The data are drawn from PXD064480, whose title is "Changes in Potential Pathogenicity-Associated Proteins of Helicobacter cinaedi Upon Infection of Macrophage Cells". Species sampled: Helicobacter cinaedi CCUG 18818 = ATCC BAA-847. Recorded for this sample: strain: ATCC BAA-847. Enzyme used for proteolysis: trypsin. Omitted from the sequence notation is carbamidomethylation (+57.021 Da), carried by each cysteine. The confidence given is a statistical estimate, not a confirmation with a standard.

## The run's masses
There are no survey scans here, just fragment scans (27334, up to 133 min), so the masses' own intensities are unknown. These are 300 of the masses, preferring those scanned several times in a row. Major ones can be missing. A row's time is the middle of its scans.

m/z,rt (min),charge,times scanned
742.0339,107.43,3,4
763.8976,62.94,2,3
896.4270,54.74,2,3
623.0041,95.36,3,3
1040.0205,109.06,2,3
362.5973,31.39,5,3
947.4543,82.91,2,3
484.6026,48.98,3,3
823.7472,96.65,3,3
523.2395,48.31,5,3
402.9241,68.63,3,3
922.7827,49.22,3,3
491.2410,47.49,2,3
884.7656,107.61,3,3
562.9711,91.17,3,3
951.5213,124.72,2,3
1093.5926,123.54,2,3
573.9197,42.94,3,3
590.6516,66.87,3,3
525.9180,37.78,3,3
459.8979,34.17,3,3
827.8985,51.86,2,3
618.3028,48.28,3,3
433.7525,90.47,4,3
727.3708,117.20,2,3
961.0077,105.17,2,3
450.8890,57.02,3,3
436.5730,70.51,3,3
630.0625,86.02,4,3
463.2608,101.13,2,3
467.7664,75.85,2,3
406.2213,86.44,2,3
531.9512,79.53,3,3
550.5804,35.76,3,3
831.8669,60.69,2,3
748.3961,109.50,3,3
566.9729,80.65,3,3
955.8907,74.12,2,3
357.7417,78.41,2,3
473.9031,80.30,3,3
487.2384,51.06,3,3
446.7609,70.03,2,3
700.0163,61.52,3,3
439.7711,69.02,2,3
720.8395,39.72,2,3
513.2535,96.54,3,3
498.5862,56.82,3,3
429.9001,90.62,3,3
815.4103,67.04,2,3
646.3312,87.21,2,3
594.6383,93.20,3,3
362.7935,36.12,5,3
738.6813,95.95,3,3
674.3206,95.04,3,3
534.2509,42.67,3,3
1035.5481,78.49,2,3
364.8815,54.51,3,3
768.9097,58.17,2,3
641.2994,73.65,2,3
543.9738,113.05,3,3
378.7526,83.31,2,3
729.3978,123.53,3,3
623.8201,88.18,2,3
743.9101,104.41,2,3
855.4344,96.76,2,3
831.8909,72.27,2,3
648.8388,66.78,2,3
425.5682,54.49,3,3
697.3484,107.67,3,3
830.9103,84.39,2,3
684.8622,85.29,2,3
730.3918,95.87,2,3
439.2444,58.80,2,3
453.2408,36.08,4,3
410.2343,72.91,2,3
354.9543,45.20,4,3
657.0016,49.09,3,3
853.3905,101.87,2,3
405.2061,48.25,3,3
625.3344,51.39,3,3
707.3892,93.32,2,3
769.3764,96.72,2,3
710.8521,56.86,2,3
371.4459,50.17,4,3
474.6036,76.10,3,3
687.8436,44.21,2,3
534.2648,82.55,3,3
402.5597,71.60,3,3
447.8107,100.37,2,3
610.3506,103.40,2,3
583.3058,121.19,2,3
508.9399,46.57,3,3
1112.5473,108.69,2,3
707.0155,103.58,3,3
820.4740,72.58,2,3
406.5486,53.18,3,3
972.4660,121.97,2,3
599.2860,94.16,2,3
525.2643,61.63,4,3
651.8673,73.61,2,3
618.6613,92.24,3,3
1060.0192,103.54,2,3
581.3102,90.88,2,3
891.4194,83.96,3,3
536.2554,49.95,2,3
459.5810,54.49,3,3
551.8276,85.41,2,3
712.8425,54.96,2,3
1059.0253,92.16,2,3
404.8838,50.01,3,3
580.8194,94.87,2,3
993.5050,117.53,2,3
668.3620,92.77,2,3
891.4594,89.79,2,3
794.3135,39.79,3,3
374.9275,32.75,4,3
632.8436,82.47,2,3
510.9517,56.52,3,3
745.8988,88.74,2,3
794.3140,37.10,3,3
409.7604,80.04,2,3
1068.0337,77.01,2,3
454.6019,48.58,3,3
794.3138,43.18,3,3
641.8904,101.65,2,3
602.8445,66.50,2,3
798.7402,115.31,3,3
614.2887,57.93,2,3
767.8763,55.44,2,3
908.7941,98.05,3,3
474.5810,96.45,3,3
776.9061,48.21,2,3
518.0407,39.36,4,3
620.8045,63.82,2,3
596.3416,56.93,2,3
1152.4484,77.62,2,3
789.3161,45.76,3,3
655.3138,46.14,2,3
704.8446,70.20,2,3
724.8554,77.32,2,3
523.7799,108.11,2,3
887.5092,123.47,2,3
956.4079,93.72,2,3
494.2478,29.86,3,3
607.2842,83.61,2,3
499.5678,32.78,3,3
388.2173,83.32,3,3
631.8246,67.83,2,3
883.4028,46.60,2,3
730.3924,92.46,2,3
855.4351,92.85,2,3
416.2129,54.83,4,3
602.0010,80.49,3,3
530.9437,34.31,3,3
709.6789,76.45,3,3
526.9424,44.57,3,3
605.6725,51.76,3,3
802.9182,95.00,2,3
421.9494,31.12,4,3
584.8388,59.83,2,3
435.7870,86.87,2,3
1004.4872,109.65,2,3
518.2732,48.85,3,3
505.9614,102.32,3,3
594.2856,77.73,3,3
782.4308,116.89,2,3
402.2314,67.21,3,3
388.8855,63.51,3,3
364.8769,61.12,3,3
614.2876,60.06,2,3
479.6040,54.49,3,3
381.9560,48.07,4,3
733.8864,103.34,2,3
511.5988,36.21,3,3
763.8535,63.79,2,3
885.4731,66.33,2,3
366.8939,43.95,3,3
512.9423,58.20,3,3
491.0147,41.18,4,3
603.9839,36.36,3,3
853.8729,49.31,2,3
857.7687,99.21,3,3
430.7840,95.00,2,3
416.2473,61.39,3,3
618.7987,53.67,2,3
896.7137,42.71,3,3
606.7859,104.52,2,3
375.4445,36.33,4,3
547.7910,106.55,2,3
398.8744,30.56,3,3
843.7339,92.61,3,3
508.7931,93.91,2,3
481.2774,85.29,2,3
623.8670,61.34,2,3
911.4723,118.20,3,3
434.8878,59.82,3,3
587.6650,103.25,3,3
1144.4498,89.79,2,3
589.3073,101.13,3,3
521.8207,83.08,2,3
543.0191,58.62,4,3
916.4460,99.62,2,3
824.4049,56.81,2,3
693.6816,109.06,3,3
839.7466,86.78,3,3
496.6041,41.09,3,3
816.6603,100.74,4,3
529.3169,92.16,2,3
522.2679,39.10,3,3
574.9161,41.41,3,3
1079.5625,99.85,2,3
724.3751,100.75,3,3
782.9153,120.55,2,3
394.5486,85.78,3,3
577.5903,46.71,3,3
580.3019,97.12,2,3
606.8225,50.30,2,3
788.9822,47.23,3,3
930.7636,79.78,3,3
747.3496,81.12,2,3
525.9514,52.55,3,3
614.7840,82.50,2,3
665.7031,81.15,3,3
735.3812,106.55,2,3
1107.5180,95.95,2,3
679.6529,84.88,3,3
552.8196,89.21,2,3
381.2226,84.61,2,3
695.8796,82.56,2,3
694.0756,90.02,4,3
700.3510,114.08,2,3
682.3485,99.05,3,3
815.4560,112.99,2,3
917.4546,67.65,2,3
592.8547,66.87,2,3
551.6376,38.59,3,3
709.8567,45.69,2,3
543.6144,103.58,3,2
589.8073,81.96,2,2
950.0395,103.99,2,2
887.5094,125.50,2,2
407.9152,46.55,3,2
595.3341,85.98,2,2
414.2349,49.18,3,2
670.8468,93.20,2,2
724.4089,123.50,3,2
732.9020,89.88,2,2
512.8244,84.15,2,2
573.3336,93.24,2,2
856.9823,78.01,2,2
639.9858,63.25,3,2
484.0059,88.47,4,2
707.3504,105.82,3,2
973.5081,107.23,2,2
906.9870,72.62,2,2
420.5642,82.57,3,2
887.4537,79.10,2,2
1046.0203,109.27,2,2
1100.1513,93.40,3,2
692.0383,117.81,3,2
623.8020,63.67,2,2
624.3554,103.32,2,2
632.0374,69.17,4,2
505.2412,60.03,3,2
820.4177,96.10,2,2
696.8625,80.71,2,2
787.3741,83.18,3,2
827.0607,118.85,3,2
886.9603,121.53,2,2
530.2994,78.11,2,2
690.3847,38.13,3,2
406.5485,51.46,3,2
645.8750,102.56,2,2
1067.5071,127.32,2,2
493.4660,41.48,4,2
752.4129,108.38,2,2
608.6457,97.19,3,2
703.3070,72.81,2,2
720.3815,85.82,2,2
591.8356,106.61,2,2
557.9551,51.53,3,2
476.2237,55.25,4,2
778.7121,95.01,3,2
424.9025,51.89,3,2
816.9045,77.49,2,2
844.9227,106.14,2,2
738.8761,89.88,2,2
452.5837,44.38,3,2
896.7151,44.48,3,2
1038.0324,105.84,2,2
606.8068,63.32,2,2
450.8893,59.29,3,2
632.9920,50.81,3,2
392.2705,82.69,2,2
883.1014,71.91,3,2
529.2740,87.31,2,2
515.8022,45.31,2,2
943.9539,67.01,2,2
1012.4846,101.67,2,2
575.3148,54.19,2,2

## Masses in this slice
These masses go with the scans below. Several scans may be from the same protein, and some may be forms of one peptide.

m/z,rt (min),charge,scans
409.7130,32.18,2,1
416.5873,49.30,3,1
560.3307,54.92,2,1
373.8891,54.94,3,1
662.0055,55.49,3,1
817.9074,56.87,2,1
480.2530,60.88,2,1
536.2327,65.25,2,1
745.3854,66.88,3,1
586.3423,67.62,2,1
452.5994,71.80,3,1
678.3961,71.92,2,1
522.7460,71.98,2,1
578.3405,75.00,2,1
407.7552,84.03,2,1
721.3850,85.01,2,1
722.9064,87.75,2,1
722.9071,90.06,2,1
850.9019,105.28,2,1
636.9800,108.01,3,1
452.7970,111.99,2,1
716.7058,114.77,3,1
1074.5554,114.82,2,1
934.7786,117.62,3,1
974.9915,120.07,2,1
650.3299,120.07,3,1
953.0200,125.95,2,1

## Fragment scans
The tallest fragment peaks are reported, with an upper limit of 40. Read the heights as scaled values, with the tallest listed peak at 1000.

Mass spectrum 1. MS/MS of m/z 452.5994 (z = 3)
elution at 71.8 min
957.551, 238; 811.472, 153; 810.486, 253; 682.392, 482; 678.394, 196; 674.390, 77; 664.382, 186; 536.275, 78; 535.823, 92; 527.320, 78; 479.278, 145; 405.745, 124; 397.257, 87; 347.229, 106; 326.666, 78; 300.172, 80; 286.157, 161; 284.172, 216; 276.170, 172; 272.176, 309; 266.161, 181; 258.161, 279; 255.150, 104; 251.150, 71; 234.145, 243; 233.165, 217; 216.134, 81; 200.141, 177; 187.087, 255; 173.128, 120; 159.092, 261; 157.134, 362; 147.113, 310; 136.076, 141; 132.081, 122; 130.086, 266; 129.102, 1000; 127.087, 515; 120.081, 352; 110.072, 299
Proposed peptide: VWIFKGEVLHK, very high
Ion assignments:
110.07 imm H
120.08 imm F
129.10 y(1)-18
130.09 y(1)-17
147.11 y(1)
159.09 imm W
251.15 int LH
258.16 a(2)
266.16 y(2)-18
272.18 int WI-28
276.17 int FK
284.17 y(2)
286.16 b(2)
300.17 int WI
397.26 y(3)
405.75 y(7)(2+)
479.28 y(8)(2+)
535.82 y(9)(2+)
664.38 y(6)-18
678.39 prec(2+)
682.39 y(6)
810.49 y(7)
957.55 y(8)

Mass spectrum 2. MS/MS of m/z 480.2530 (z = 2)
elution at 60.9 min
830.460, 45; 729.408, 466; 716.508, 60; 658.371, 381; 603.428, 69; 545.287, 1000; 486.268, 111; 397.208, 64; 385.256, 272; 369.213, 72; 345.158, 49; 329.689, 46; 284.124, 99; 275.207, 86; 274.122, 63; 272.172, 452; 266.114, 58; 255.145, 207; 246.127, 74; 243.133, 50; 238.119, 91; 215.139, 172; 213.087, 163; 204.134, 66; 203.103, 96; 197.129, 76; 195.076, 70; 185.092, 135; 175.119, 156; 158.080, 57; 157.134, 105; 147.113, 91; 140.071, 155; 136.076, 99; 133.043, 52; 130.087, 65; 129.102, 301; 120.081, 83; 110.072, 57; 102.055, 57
Proposed peptide: ETALCIPR, very high
Ion assignments:
102.06 a(1)
133.04 imm C(cam)
175.12 y(1)
203.10 a(2)
213.09 b(2)-18
246.13 int LC-28
255.15 y(2)-17
272.17 y(2)
274.12 int LC
284.12 b(3)-18
329.69 y(5)(2+)
345.16 int ALC
385.26 y(3)
397.21 b(4)-18
545.29 y(4)
658.37 y(5)
729.41 y(6)
830.46 y(7)

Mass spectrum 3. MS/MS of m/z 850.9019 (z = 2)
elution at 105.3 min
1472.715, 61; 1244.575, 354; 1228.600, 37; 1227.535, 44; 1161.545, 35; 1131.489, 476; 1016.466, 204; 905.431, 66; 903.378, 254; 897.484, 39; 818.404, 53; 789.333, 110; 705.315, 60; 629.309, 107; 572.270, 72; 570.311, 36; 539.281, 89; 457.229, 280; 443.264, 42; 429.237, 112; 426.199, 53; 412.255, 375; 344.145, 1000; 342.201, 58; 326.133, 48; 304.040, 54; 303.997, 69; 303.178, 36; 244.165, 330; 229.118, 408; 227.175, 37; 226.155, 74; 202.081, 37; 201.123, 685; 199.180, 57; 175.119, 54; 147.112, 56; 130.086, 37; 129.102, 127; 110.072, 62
Proposed peptide: DIDIIDLNCGCPAPK, very high
Ion assignments:
129.10 y(1)-18
130.09 y(1)-17
147.11 y(1)
199.18 int II-28
201.12 a(2)
226.16 y(2)-18
227.18 int II
229.12 b(2)
244.17 y(2)
326.13 b(3)-18
342.20 int IDI
344.15 b(3)
412.26 y(4)
429.24 a(4)
457.23 b(4)
570.31 b(5)
629.31 y(6)
789.33 y(7)
903.38 y(8)
1016.47 y(9)
1131.49 y(10)
1227.54 y(11)-17
1244.58 y(11)

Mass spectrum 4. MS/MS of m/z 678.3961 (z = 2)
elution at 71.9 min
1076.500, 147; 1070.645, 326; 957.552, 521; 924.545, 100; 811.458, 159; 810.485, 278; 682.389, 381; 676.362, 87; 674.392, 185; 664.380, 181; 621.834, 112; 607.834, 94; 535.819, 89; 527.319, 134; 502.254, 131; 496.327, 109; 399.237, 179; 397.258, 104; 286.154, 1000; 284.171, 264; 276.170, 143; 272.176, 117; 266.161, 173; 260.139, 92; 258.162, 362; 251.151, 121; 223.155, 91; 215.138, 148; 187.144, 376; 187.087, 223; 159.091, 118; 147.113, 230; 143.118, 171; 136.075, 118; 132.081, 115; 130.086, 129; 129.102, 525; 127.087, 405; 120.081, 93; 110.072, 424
The same neutral mass as scan 1, in a different charge state and at about the same time. The peaks in common include that scan's b(2), y(1), y(2), y(3), y(6), y(7), y(8) and y(9)(2+).
Proposed peptide: VWIFKGEVLHK, very high
Ion assignments:
110.07 imm H
120.08 imm F
129.10 y(1)-18
130.09 y(1)-17
147.11 y(1)
159.09 imm W
223.16 int LH-28
251.15 int LH
258.16 a(2)
266.16 y(2)-18
276.17 int FK
284.17 y(2)
286.15 b(2)
397.26 y(3)
399.24 b(3)
496.33 y(4)
535.82 y(9)(2+)
664.38 y(6)-18
674.39 b(5)
682.39 y(6)
810.49 y(7)
957.55 y(8)
1070.65 y(9)

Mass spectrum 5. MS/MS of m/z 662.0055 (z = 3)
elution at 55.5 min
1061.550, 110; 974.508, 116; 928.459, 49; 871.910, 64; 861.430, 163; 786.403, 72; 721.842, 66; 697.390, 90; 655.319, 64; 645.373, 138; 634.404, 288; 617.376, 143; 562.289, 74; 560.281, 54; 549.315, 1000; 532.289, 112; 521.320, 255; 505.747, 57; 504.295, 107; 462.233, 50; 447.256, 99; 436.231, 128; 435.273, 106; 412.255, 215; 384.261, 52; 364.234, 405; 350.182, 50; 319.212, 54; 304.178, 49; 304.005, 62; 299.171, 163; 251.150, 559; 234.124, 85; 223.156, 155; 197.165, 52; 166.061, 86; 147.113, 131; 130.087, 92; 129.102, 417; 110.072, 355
Proposed peptide: no reliable match

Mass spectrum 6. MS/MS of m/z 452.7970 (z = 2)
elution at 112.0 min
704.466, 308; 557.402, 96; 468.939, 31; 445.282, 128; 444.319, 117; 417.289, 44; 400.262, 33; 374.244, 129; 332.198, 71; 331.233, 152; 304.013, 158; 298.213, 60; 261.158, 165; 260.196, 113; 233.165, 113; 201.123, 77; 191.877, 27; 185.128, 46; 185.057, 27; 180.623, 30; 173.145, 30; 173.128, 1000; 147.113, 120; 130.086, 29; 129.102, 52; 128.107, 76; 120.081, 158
Proposed peptide: SIFLIALK, very high
Ion assignments:
120.08 imm F
129.10 y(1)-18
130.09 y(1)-17
147.11 y(1)
173.13 a(2)
185.13 int IA
201.12 b(2)
233.17 int IF-28
260.20 y(2)
261.16 int IF
298.21 int LIA
331.23 y(3)
374.24 int IFL
444.32 y(4)
445.28 int FLIA
557.40 y(5)
704.47 y(6)

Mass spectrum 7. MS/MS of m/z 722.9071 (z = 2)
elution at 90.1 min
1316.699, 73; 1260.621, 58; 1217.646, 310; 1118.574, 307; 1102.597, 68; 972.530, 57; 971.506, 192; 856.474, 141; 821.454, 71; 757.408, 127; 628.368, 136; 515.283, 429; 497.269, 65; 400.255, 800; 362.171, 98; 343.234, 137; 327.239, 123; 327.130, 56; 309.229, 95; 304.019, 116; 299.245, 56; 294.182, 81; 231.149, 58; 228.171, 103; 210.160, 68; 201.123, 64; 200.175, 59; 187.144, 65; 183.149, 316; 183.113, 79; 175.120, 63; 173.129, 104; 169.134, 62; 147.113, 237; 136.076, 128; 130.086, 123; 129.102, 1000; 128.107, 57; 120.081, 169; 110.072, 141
Proposed peptide: VKVSGRLAGAEMAR, low
Ion assignments:
175.12 y(1)
200.18 a(2)
210.16 b(2)-18
228.17 b(2)
299.25 a(3)
309.23 b(3)-18
327.24 b(3)
1118.57 y(11)
1217.65 y(12)

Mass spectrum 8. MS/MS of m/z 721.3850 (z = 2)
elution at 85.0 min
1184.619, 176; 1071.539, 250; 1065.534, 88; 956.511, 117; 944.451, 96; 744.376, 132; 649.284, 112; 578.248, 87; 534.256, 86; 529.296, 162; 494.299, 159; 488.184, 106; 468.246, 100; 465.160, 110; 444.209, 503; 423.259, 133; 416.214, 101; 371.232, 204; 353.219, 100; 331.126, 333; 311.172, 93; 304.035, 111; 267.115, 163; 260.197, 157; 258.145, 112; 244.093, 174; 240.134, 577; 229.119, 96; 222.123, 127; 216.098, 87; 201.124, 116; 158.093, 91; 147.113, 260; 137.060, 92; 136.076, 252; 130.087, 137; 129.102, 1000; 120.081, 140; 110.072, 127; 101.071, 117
Proposed peptide: EKIDYDAIAYIK, very high
Ion assignments:
129.10 y(1)-18
130.09 y(1)-17
136.08 imm Y
147.11 y(1)
240.13 b(2)-18
258.15 b(2)
260.20 y(2)
353.22 b(3)-18
371.23 b(3)
423.26 y(3)
465.16 int DYDA
468.25 b(4)-18
494.30 y(4)
956.51 y(8)
1071.54 y(9)
1184.62 y(10)

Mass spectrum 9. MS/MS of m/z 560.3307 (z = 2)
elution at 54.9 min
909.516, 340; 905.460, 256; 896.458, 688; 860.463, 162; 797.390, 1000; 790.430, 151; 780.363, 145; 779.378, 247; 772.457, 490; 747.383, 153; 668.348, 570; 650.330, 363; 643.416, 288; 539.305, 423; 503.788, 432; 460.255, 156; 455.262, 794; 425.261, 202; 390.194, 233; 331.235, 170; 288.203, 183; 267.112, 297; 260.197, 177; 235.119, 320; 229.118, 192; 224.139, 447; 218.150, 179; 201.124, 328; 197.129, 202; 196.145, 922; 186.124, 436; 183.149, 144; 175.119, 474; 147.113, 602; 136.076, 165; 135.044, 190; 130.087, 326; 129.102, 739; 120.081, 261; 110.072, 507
Proposed peptide: IPHEIAQALK, very high
Ion assignments:
110.07 imm H
129.10 y(1)-18
130.09 y(1)-17
147.11 y(1)
183.15 a(2)
260.20 y(2)
331.24 y(3)
455.26 y(8)(2+)
503.79 y(9)(2+)
643.42 y(6)
772.46 y(7)
860.46 b(8)
909.52 y(8)

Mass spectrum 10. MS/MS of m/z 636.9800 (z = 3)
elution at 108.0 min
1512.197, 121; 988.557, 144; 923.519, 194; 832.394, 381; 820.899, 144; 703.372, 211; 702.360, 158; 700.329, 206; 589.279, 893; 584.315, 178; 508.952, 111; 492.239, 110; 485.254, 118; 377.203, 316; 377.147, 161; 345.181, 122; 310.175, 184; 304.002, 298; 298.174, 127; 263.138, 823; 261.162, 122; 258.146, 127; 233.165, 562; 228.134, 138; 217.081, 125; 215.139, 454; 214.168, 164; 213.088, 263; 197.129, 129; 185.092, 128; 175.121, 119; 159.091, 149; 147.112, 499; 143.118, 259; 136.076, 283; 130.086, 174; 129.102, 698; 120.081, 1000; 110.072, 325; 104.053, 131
Proposed peptide: none found

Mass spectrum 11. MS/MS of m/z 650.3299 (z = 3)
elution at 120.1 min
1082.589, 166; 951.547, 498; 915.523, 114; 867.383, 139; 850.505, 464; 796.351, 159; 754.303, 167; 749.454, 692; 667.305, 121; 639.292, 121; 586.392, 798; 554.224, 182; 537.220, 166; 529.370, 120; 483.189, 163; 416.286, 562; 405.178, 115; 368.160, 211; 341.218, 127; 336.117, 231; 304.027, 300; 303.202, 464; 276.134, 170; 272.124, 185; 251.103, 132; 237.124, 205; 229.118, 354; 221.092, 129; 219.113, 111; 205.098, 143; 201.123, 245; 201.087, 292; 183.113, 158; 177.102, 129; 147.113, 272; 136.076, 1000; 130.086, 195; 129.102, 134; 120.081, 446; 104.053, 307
Proposed peptide: IDYGFAEAMTTYGIIGVK, very high
Ion assignments:
104.05 imm M
120.08 imm F
129.10 y(1)-18
130.09 y(1)-17
136.08 imm Y
147.11 y(1)
177.10 int GF-28
201.09 int AE
201.12 a(2)
205.10 int GF
219.11 int FA
221.09 int YG
229.12 b(2)
272.12 int AEA
276.13 int GFA
303.20 y(3)
336.12 int DYG
341.22 int GIIG
368.16 int YGF
405.18 int GFAE
416.29 y(4)
483.19 int DYGF
529.37 y(5)
586.39 y(6)
667.31 b(6)
749.45 y(7)
796.35 b(7)
850.51 y(8)
867.38 b(8)
951.55 y(9)
1082.59 y(10)

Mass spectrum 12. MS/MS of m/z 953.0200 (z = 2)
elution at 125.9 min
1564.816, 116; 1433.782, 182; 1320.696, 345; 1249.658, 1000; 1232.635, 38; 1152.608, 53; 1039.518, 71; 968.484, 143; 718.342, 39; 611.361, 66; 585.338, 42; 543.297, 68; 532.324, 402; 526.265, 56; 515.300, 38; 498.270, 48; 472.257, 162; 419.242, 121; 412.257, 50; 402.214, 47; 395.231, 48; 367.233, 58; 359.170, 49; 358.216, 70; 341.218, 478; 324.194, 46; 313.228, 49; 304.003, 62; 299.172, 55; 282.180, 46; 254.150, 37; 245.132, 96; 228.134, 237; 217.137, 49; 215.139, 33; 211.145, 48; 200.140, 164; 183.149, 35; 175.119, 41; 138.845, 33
Proposed peptide: NLLMLAPLAGYTDLPFR, very high
Ion assignments:
175.12 y(1)
183.15 int PL-28
200.14 a(2)
211.15 int PL
217.14 int LM-28
228.13 b(2)
245.13 int LM
282.18 int LAP
324.19 b(3)-17
341.22 b(3)
358.22 int LLM
402.21 y(3)-17
419.24 y(3)
472.26 b(4)
515.30 y(4)-17
532.32 y(4)
585.34 b(5)
968.48 y(8)
1039.52 y(9)
1152.61 y(10)
1232.64 y(11)-17
1249.66 y(11)
1320.70 y(12)
1433.78 y(13)
1564.82 y(14)

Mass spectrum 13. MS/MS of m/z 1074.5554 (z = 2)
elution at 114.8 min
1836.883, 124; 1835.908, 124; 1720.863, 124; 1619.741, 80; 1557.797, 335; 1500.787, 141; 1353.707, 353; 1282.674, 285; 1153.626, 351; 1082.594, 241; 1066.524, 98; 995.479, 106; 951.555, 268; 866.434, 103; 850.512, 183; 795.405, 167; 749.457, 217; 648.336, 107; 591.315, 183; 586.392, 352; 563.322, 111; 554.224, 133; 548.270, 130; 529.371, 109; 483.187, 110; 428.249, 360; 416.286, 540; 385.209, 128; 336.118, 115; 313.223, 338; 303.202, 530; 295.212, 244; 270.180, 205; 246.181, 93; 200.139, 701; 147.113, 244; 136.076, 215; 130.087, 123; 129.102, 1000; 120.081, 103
Relative to scan 11, the neutral mass is about 199.13 Da heavier. Shared peaks include scan 11's y(3), y(4), y(5), y(6), y(7), y(8), y(9) and y(10). Shifted by that mass: that scan's b(2) to 428.25 (b(4) here), b(6) to 866.43 (b(8) here), b(7) to 995.48 (b(9) here), b(8) to 1066.52 (b(10) here).
Proposed peptide: AKIDYGFAEAMTTYGIIGVK, very high
Ion assignments:
120.08 imm F
129.10 y(1)-18
130.09 y(1)-17
136.08 imm Y
147.11 y(1)
200.14 b(2)
246.18 y(2)
270.18 int IGV
295.21 b(3)-18
303.20 y(3)
313.22 b(3)
336.12 int DYG
416.29 y(4)
428.25 b(4)
483.19 int DYGF
529.37 y(5)
563.32 a(5)
586.39 y(6)
591.32 b(5)
648.34 b(6)
749.46 y(7)
795.41 b(7)
850.51 y(8)
866.43 b(8)
951.56 y(9)
995.48 b(9)
1066.52 b(10)
1082.59 y(10)
1153.63 y(11)
1282.67 y(12)
1353.71 y(13)
1500.79 y(14)
1557.80 y(15)
1619.74 b(15)
1720.86 y(16)
1835.91 y(17)

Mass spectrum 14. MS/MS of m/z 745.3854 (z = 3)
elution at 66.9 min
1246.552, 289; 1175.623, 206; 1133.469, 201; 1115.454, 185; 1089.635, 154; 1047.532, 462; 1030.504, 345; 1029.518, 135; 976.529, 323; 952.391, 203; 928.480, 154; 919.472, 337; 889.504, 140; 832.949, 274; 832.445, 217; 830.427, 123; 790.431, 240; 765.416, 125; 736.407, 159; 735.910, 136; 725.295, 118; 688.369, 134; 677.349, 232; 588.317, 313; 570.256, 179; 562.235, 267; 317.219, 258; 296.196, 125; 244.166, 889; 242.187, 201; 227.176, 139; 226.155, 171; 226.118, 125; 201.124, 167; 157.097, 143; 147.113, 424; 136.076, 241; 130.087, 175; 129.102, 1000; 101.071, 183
Proposed peptide: SPQEQPYSVQISGSKEEVIK picked at isotope +1, high
Ion assignments:
101.07 imm Q
129.10 y(1)-18
130.09 y(1)-17
136.08 imm Y
147.11 y(1)
157.10 a(2)
242.19 y(2)-18
570.26 b(5)
688.37 int PYSVQI
832.45 y(15)(2+)
832.95 y(15)(2+) M+1
889.50 y(8)
976.53 y(9)
1089.64 y(10)

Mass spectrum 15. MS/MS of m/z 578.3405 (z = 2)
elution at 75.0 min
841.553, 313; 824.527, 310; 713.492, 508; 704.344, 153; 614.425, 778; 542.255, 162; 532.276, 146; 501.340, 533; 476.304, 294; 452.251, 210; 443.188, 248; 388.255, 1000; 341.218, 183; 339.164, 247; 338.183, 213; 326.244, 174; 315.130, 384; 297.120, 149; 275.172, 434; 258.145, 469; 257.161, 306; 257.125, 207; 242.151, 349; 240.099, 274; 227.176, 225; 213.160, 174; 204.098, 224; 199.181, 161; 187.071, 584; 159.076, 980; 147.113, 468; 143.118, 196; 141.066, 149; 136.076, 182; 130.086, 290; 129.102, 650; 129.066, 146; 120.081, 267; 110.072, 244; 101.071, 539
Proposed peptide: DAQQVLILQK, very high
Ion assignments:
101.07 imm Q
129.10 y(1)-18
130.09 y(1)-17
147.11 y(1)
159.08 a(2)
187.07 b(2)
199.18 int LI-28
213.16 int VL
227.18 int LI
242.15 int LQ
257.13 int QQ
257.16 y(2)-18
258.15 y(2)-17
275.17 y(2)
297.12 b(3)-18
315.13 b(3)
326.24 int VLI
341.22 int QVL
388.26 y(3)
443.19 b(4)
501.34 y(4)
542.26 b(5)
614.43 y(5)
713.49 y(6)
824.53 y(7)-17
841.55 y(7)

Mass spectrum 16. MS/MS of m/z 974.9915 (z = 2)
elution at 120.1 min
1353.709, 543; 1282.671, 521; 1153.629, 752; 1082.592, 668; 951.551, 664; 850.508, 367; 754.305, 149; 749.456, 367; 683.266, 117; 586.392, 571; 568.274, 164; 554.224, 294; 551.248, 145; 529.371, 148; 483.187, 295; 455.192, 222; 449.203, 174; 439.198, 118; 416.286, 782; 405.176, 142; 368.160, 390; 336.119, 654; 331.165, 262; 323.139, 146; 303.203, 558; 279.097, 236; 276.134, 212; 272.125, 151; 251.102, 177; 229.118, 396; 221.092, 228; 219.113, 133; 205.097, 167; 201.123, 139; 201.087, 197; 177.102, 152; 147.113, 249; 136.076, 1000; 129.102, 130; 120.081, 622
Same neutral mass as scan 11, at another charge and at about the same time. The peaks in common include scan 11's y(3), y(4), y(5), y(6), y(7), y(8), y(9) and y(10).
Proposed peptide: IDYGFAEAMTTYGIIGVK, very high
Ion assignments:
120.08 imm F
129.10 y(1)-18
136.08 imm Y
147.11 y(1)
177.10 int GF-28
201.09 int AE
201.12 a(2)
205.10 int GF
219.11 int FA
221.09 int YG
229.12 b(2)
251.10 int DY-28
272.13 int AEA
276.13 int GFA
279.10 int DY
303.20 y(3)
336.12 int DYG
368.16 int YGF
405.18 int GFAE
416.29 y(4)
439.20 int YGFA
449.20 b(4)
483.19 int DYGF
529.37 y(5)
586.39 y(6)
749.46 y(7)
850.51 y(8)
951.55 y(9)
1082.59 y(10)
1153.63 y(11)
1282.67 y(12)
1353.71 y(13)

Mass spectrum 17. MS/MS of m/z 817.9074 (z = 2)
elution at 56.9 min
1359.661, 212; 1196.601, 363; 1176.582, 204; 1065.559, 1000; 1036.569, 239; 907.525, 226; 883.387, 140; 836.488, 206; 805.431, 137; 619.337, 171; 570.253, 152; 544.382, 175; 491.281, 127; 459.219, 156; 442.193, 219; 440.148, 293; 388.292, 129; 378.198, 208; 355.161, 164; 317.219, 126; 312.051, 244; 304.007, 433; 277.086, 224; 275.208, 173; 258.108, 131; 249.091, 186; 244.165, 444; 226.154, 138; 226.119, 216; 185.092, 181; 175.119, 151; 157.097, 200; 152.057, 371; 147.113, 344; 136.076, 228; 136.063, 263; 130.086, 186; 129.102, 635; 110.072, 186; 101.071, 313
Proposed peptide: SPQEQPYSVQISGSK, very high
Ion assignments:
101.07 imm Q
129.10 y(1)-18
130.09 y(1)-17
136.08 imm Y
147.11 y(1)
157.10 a(2)
185.09 b(2)
355.16 int PQE
378.20 y(4)
442.19 b(4)
491.28 y(5)
570.25 b(5)
619.34 y(6)
1065.56 y(10)
1176.58 y(11)-17
Probable co-eluting peptide: M[Oxidation]EYCEAYEGVIKK (2+, m/z 818.38): y(2) 275.21, b(2) 277.09, y(3) 388.29, b(3) 440.15, y(5) 544.38, y(7) 836.49, y(8) 907.53, y(9) 1036.57, y(10) 1196.60, y(11) 1359.66

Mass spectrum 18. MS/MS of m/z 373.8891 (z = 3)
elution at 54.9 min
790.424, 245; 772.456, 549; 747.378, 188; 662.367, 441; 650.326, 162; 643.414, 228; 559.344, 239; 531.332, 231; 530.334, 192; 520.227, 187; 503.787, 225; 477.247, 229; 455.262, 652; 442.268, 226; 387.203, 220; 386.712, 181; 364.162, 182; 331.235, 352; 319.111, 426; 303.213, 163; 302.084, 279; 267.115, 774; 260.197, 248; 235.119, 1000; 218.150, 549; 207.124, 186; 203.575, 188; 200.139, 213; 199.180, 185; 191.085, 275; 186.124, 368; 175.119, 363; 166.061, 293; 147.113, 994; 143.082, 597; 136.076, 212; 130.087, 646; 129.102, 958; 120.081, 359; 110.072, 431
Same neutral mass as scan 9, in a different charge state and at about the same time. Shared peaks include scan 9's y(1), y(2), y(3), y(6), y(7), y(8)(2+) and y(9)(2+).
Proposed peptide: IPHEIAQALK, very high
Ion assignments:
110.07 imm H
129.10 y(1)-18
130.09 y(1)-17
147.11 y(1)
260.20 y(2)
331.24 y(3)
364.16 int PHE
442.27 y(4)-17
455.26 y(8)(2+)
477.25 b(4)
503.79 y(9)(2+)
530.33 y(5)
643.41 y(6)
772.46 y(7)

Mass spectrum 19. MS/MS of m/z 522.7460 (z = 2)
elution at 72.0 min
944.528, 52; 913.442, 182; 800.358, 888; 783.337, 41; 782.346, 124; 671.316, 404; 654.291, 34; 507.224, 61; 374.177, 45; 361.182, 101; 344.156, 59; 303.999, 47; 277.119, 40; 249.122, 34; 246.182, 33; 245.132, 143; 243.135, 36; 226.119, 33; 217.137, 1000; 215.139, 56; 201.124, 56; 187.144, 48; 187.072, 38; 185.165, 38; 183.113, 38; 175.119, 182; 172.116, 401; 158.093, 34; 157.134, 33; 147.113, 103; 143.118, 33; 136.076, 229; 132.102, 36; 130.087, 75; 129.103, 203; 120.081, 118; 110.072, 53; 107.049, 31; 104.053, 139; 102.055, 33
Proposed peptide: MIEFYGER, very high
Ion assignments:
102.06 imm E
104.05 imm M
120.08 imm F
136.08 imm Y
158.09 y(1)-17
175.12 y(1)
187.07 int GE
215.14 int IE-28
217.14 a(2)
243.14 int IE
245.13 b(2)
249.12 int EF-28
277.12 int EF
344.16 y(3)-17
361.18 y(3)
374.18 b(3)
507.22 y(4)-17
654.29 y(5)-17
671.32 y(5)
782.35 y(6)-18
783.34 y(6)-17
800.36 y(6)
913.44 y(7)

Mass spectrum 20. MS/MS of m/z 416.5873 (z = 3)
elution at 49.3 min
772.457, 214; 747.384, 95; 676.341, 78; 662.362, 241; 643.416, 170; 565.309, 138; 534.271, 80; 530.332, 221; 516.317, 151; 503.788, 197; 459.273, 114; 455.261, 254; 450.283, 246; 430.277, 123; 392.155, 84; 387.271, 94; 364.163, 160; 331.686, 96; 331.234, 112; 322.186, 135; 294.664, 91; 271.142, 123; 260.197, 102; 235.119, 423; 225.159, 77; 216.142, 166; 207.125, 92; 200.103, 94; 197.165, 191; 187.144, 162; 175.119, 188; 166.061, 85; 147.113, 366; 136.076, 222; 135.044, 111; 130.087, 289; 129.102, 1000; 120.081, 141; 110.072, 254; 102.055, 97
Against scan 9, this peptide measures about 128.09 Da heavier. The peaks in common include that scan's y(1), y(2), y(3), y(6), y(7), y(8)(2+) and y(9)(2+).
Proposed peptide: KIPHEIAQALK, very high
Ion assignments:
102.06 imm E
110.07 imm H
129.10 y(1)-18
130.09 y(1)-17
147.11 y(1)
225.16 b(2)-17
260.20 y(2)
271.14 int AQA
294.66 b(5)-17(2+)
331.23 y(3)
364.16 int PHE
455.26 y(8)(2+)
503.79 y(9)(2+)
530.33 y(5)
643.42 y(6)
676.34 int PHEIAQ
772.46 y(7)

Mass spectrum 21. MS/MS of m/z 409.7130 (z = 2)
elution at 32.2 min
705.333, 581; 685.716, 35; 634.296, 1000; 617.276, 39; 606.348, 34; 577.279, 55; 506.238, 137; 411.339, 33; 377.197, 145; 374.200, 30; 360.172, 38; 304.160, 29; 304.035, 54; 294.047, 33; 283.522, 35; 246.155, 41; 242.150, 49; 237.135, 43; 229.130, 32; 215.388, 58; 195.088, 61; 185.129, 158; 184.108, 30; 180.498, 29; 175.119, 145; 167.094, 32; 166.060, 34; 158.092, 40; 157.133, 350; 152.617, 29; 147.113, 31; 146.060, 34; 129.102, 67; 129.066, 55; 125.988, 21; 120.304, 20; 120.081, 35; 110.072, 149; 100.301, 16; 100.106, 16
Proposed peptide: LAGAEMAR, very high
Ion assignments:
129.07 int AG
157.13 a(2)
158.09 y(1)-17
175.12 y(1)
185.13 b(2)
229.13 y(2)-17
242.15 b(3)
246.16 y(2)
360.17 y(3)-17
377.20 y(3)
506.24 y(4)
577.28 y(5)
617.28 y(6)-17
634.30 y(6)
705.33 y(7)

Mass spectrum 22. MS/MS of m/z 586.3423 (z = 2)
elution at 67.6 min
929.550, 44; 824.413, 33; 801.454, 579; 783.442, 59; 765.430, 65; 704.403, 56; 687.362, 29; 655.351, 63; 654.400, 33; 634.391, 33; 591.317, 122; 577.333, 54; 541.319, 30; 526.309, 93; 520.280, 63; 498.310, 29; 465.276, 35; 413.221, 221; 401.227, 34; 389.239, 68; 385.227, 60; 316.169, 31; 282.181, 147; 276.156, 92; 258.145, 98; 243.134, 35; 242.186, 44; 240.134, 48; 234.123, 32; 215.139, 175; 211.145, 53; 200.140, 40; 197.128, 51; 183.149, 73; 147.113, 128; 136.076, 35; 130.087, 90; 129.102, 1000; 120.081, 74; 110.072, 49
Proposed peptide: ELKPIAMIEK, very high
Ion assignments:
129.10 y(1)-18
130.09 y(1)-17
147.11 y(1)
183.15 int PI-28
211.15 int PI
215.14 a(2)
242.19 int LK
243.13 b(2)
258.15 y(2)-18
276.16 y(2)
282.18 b(5)-18(2+)
316.17 int IAM
389.24 y(3)
401.23 y(7)(2+)
413.22 int PIAM
465.28 y(8)(2+)
520.28 y(4)
526.31 int PIAMI
577.33 prec-18(2+)
591.32 y(5)
634.39 b(6)-18
655.35 int PIAMIE
704.40 y(6)
765.43 b(7)-18
783.44 b(7)
801.45 y(7)
929.55 y(8)

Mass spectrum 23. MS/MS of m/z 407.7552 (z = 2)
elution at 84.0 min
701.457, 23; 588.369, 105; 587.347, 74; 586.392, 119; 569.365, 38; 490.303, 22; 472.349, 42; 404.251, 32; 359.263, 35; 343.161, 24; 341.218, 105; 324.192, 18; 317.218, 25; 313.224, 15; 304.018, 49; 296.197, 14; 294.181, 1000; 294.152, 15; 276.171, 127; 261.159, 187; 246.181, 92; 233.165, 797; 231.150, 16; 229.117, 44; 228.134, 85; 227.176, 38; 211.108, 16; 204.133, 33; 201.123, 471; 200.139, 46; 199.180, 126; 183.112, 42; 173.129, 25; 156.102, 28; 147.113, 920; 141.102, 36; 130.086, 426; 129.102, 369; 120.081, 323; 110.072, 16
Proposed peptide: DLNLLVK, very high
Ion assignments:
129.10 y(1)-18
130.09 y(1)-17
147.11 y(1)
201.12 a(2)
211.11 b(2)-18
229.12 b(2)
246.18 y(2)
341.22 int LNL
343.16 b(3)
359.26 y(3)
472.35 y(4)
569.37 y(5)-17
586.39 y(5)
Probable co-eluting peptide: LLALSLGK (2+, m/z 407.77): y(2) 204.13, b(2) 227.18, y(3) 317.22, y(4) 404.25, y(6) 588.37, y(7) 701.46

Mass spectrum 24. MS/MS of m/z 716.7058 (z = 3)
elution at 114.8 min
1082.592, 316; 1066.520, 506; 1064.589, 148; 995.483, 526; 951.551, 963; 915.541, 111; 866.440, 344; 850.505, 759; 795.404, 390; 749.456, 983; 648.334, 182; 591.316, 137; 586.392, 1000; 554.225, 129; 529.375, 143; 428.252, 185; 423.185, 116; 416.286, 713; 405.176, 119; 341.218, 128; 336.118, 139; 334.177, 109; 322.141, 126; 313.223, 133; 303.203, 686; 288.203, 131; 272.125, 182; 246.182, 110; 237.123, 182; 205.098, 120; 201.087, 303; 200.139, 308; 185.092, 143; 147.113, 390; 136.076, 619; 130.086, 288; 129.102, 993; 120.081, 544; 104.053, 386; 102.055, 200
The same neutral mass as scan 13, at another charge and at about the same time. Shared peaks include that scan's y(3), y(4), y(5), y(6), y(7), y(8), y(9) and y(10).
Proposed peptide: AKIDYGFAEAMTTYGIIGVK, very high
Ion assignments:
102.06 imm E
104.05 imm M
120.08 imm F
129.10 y(1)-18
130.09 y(1)-17
136.08 imm Y
147.11 y(1)
200.14 b(2)
201.09 int AE
205.10 int GF
246.18 y(2)
272.13 int AEA
303.20 y(3)
313.22 b(3)
322.14 int TYG
334.18 int YGI
336.12 int DYG
341.22 int GIIG
405.18 int GFAE
416.29 y(4)
423.19 int TTYG
428.25 b(4)
529.38 y(5)
586.39 y(6)
591.32 b(5)
648.33 b(6)
749.46 y(7)
795.40 b(7)
850.51 y(8)
866.44 b(8)
951.55 y(9)
995.48 b(9)
1064.59 y(10)-18
1066.52 b(10)
1082.59 y(10)

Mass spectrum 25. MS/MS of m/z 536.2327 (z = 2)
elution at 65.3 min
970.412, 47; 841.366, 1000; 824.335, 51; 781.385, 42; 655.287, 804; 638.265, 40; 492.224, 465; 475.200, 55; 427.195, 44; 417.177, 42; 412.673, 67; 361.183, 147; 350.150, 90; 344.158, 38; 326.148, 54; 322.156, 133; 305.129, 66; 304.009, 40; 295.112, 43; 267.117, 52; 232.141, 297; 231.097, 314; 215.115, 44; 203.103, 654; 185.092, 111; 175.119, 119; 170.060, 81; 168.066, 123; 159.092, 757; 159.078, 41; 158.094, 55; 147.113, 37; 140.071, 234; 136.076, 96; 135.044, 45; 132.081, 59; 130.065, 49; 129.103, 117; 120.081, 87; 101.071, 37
Proposed peptide: TEWYMEGR, very high
Ion assignments:
136.08 imm Y
158.09 y(1)-17
159.09 imm W
175.12 y(1)
203.10 a(2)
215.12 y(2)-17
231.10 b(2)
232.14 y(2)
267.12 int YM-28
295.11 int YM
322.16 int WY-28
344.16 y(3)-17
350.15 int WY
361.18 y(3)
412.67 y(6)-17(2+)
417.18 b(3)
475.20 y(4)-17
492.22 y(4)
638.27 y(5)-17
655.29 y(5)
824.34 y(6)-17
841.37 y(6)
970.41 y(7)

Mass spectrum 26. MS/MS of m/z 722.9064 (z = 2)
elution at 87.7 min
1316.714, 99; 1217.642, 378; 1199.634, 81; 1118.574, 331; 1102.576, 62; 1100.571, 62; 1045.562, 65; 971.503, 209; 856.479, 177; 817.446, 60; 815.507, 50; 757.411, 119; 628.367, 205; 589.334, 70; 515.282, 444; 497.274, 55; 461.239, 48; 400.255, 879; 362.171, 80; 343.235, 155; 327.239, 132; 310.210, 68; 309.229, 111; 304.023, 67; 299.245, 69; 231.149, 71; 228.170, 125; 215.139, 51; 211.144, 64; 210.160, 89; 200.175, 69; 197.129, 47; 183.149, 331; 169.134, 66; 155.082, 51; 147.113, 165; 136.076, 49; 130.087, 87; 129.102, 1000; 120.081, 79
Proposed peptide: VKVSGRLAGAEMAR, low
Ion assignments:
200.18 a(2)
210.16 b(2)-18
211.14 b(2)-17
228.17 b(2)
299.25 a(3)
309.23 b(3)-18
310.21 b(3)-17
327.24 b(3)
1100.57 y(11)-18
1118.57 y(11)
1217.64 y(12)

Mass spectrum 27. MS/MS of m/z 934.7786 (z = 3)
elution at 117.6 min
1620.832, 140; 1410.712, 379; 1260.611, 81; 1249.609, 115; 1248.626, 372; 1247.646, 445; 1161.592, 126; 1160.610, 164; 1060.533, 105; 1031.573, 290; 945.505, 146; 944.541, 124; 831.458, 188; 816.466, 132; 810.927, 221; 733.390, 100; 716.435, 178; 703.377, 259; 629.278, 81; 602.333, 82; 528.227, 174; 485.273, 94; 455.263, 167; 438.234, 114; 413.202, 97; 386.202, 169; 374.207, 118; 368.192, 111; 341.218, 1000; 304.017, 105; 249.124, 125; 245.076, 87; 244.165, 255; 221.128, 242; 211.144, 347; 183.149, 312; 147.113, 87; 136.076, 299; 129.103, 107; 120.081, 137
Proposed peptide: AGVSAVFTPSVEDMYSTDEITFNPPK, very high
Ion assignments:
120.08 imm F
129.10 y(1)-18
136.08 imm Y
147.11 y(1)
221.13 int FT-28
244.17 y(2)
245.08 int ED
249.12 int FT
341.22 y(3)
368.19 b(5)-18
386.20 b(5)
413.20 int PSVE
438.23 y(4)-17
455.26 y(4)
485.27 b(6)
602.33 y(5)
703.38 y(6)
733.39 b(8)
816.47 y(7)
945.51 y(8)
1060.53 y(9)
1161.59 y(10)
1248.63 y(11)
1260.61 b(13)

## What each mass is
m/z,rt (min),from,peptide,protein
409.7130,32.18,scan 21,LAGAEMAR,rpsC
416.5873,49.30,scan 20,KIPHEIAQALK,tRNA-dihydrouridine synthase (A0ABN0BEE4)
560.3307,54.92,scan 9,IPHEIAQALK,tRNA-dihydrouridine synthase (A0ABN0BEE4)
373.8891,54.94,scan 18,IPHEIAQALK,tRNA-dihydrouridine synthase (A0ABN0BEE4)
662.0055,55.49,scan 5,unassigned,-
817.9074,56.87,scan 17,SPQEQPYSVQISGSK,tRNA-dihydrouridine synthase (A0ABN0BEE4)
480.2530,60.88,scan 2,ETALCIPR,panC
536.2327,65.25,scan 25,TEWYMEGR,rpsC
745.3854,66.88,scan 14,SPQEQPYSVQISGSKEEVIK picked at isotope +1,tRNA-dihydrouridine synthase (A0ABN0BEE4)
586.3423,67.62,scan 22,ELKPIAMIEK,panC
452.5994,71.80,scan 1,VWIFKGEVLHK,rpsC
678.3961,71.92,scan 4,VWIFKGEVLHK,rpsC
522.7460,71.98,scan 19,MIEFYGER,tRNA-dihydrouridine synthase (A0ABN0BEE4)
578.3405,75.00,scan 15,DAQQVLILQK,panC
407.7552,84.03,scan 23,DLNLLVK,tRNA-dihydrouridine synthase (A0ABN0BEE4)
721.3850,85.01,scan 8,EKIDYDAIAYIK,tRNA-dihydrouridine synthase (A0ABN0BEE4)
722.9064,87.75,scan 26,VKVSGRLAGAEMAR (uncertain),"rpsC, if the peptide is right"
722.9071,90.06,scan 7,VKVSGRLAGAEMAR (uncertain),"rpsC, if the peptide is right"
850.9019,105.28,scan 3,DIDIIDLNCGCPAPK,tRNA-dihydrouridine synthase (A0ABN0BEE4)
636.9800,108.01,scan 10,unassigned,-
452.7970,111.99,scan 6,SIFLIALK,panC
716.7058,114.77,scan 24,AKIDYGFAEAMTTYGIIGVK,rpsC
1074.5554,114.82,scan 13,AKIDYGFAEAMTTYGIIGVK,rpsC
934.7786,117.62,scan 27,AGVSAVFTPSVEDMYSTDEITFNPPK,panC
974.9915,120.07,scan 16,IDYGFAEAMTTYGIIGVK,rpsC
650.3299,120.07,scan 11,IDYGFAEAMTTYGIIGVK,rpsC
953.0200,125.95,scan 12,NLLMLAPLAGYTDLPFR,tRNA-dihydrouridine synthase (A0ABN0BEE4)

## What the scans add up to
- Scans 1, 4, 11, 13, 16, 21, 24 and 25: 5 peptides of Small ribosomal subunit protein uS3 (rpsC, A0AAI8MLI8). These scans cover residues 157-172 and 180-210 of its 235 residues. Scans 7 and 26 may belong here too.
- Scans 2, 6, 15, 22 and 27: 5 peptides of Pantothenate synthetase (panC, A0AAI8MNW9). These scans cover residues 82-107, 147-156, 194-201, 244-253 and 256-263 of its 275 residues.
- Scans 3, 8, 9, 12, 14, 17, 18, 19, 20 and 23: 9 peptides of tRNA-dihydrouridine synthase (HCCG_01831, A0ABN0BEE4). These scans cover residues 6-22, 57-76, 87-101, 114-120, 145-155, 176-187 and 257-264 of its 328 residues.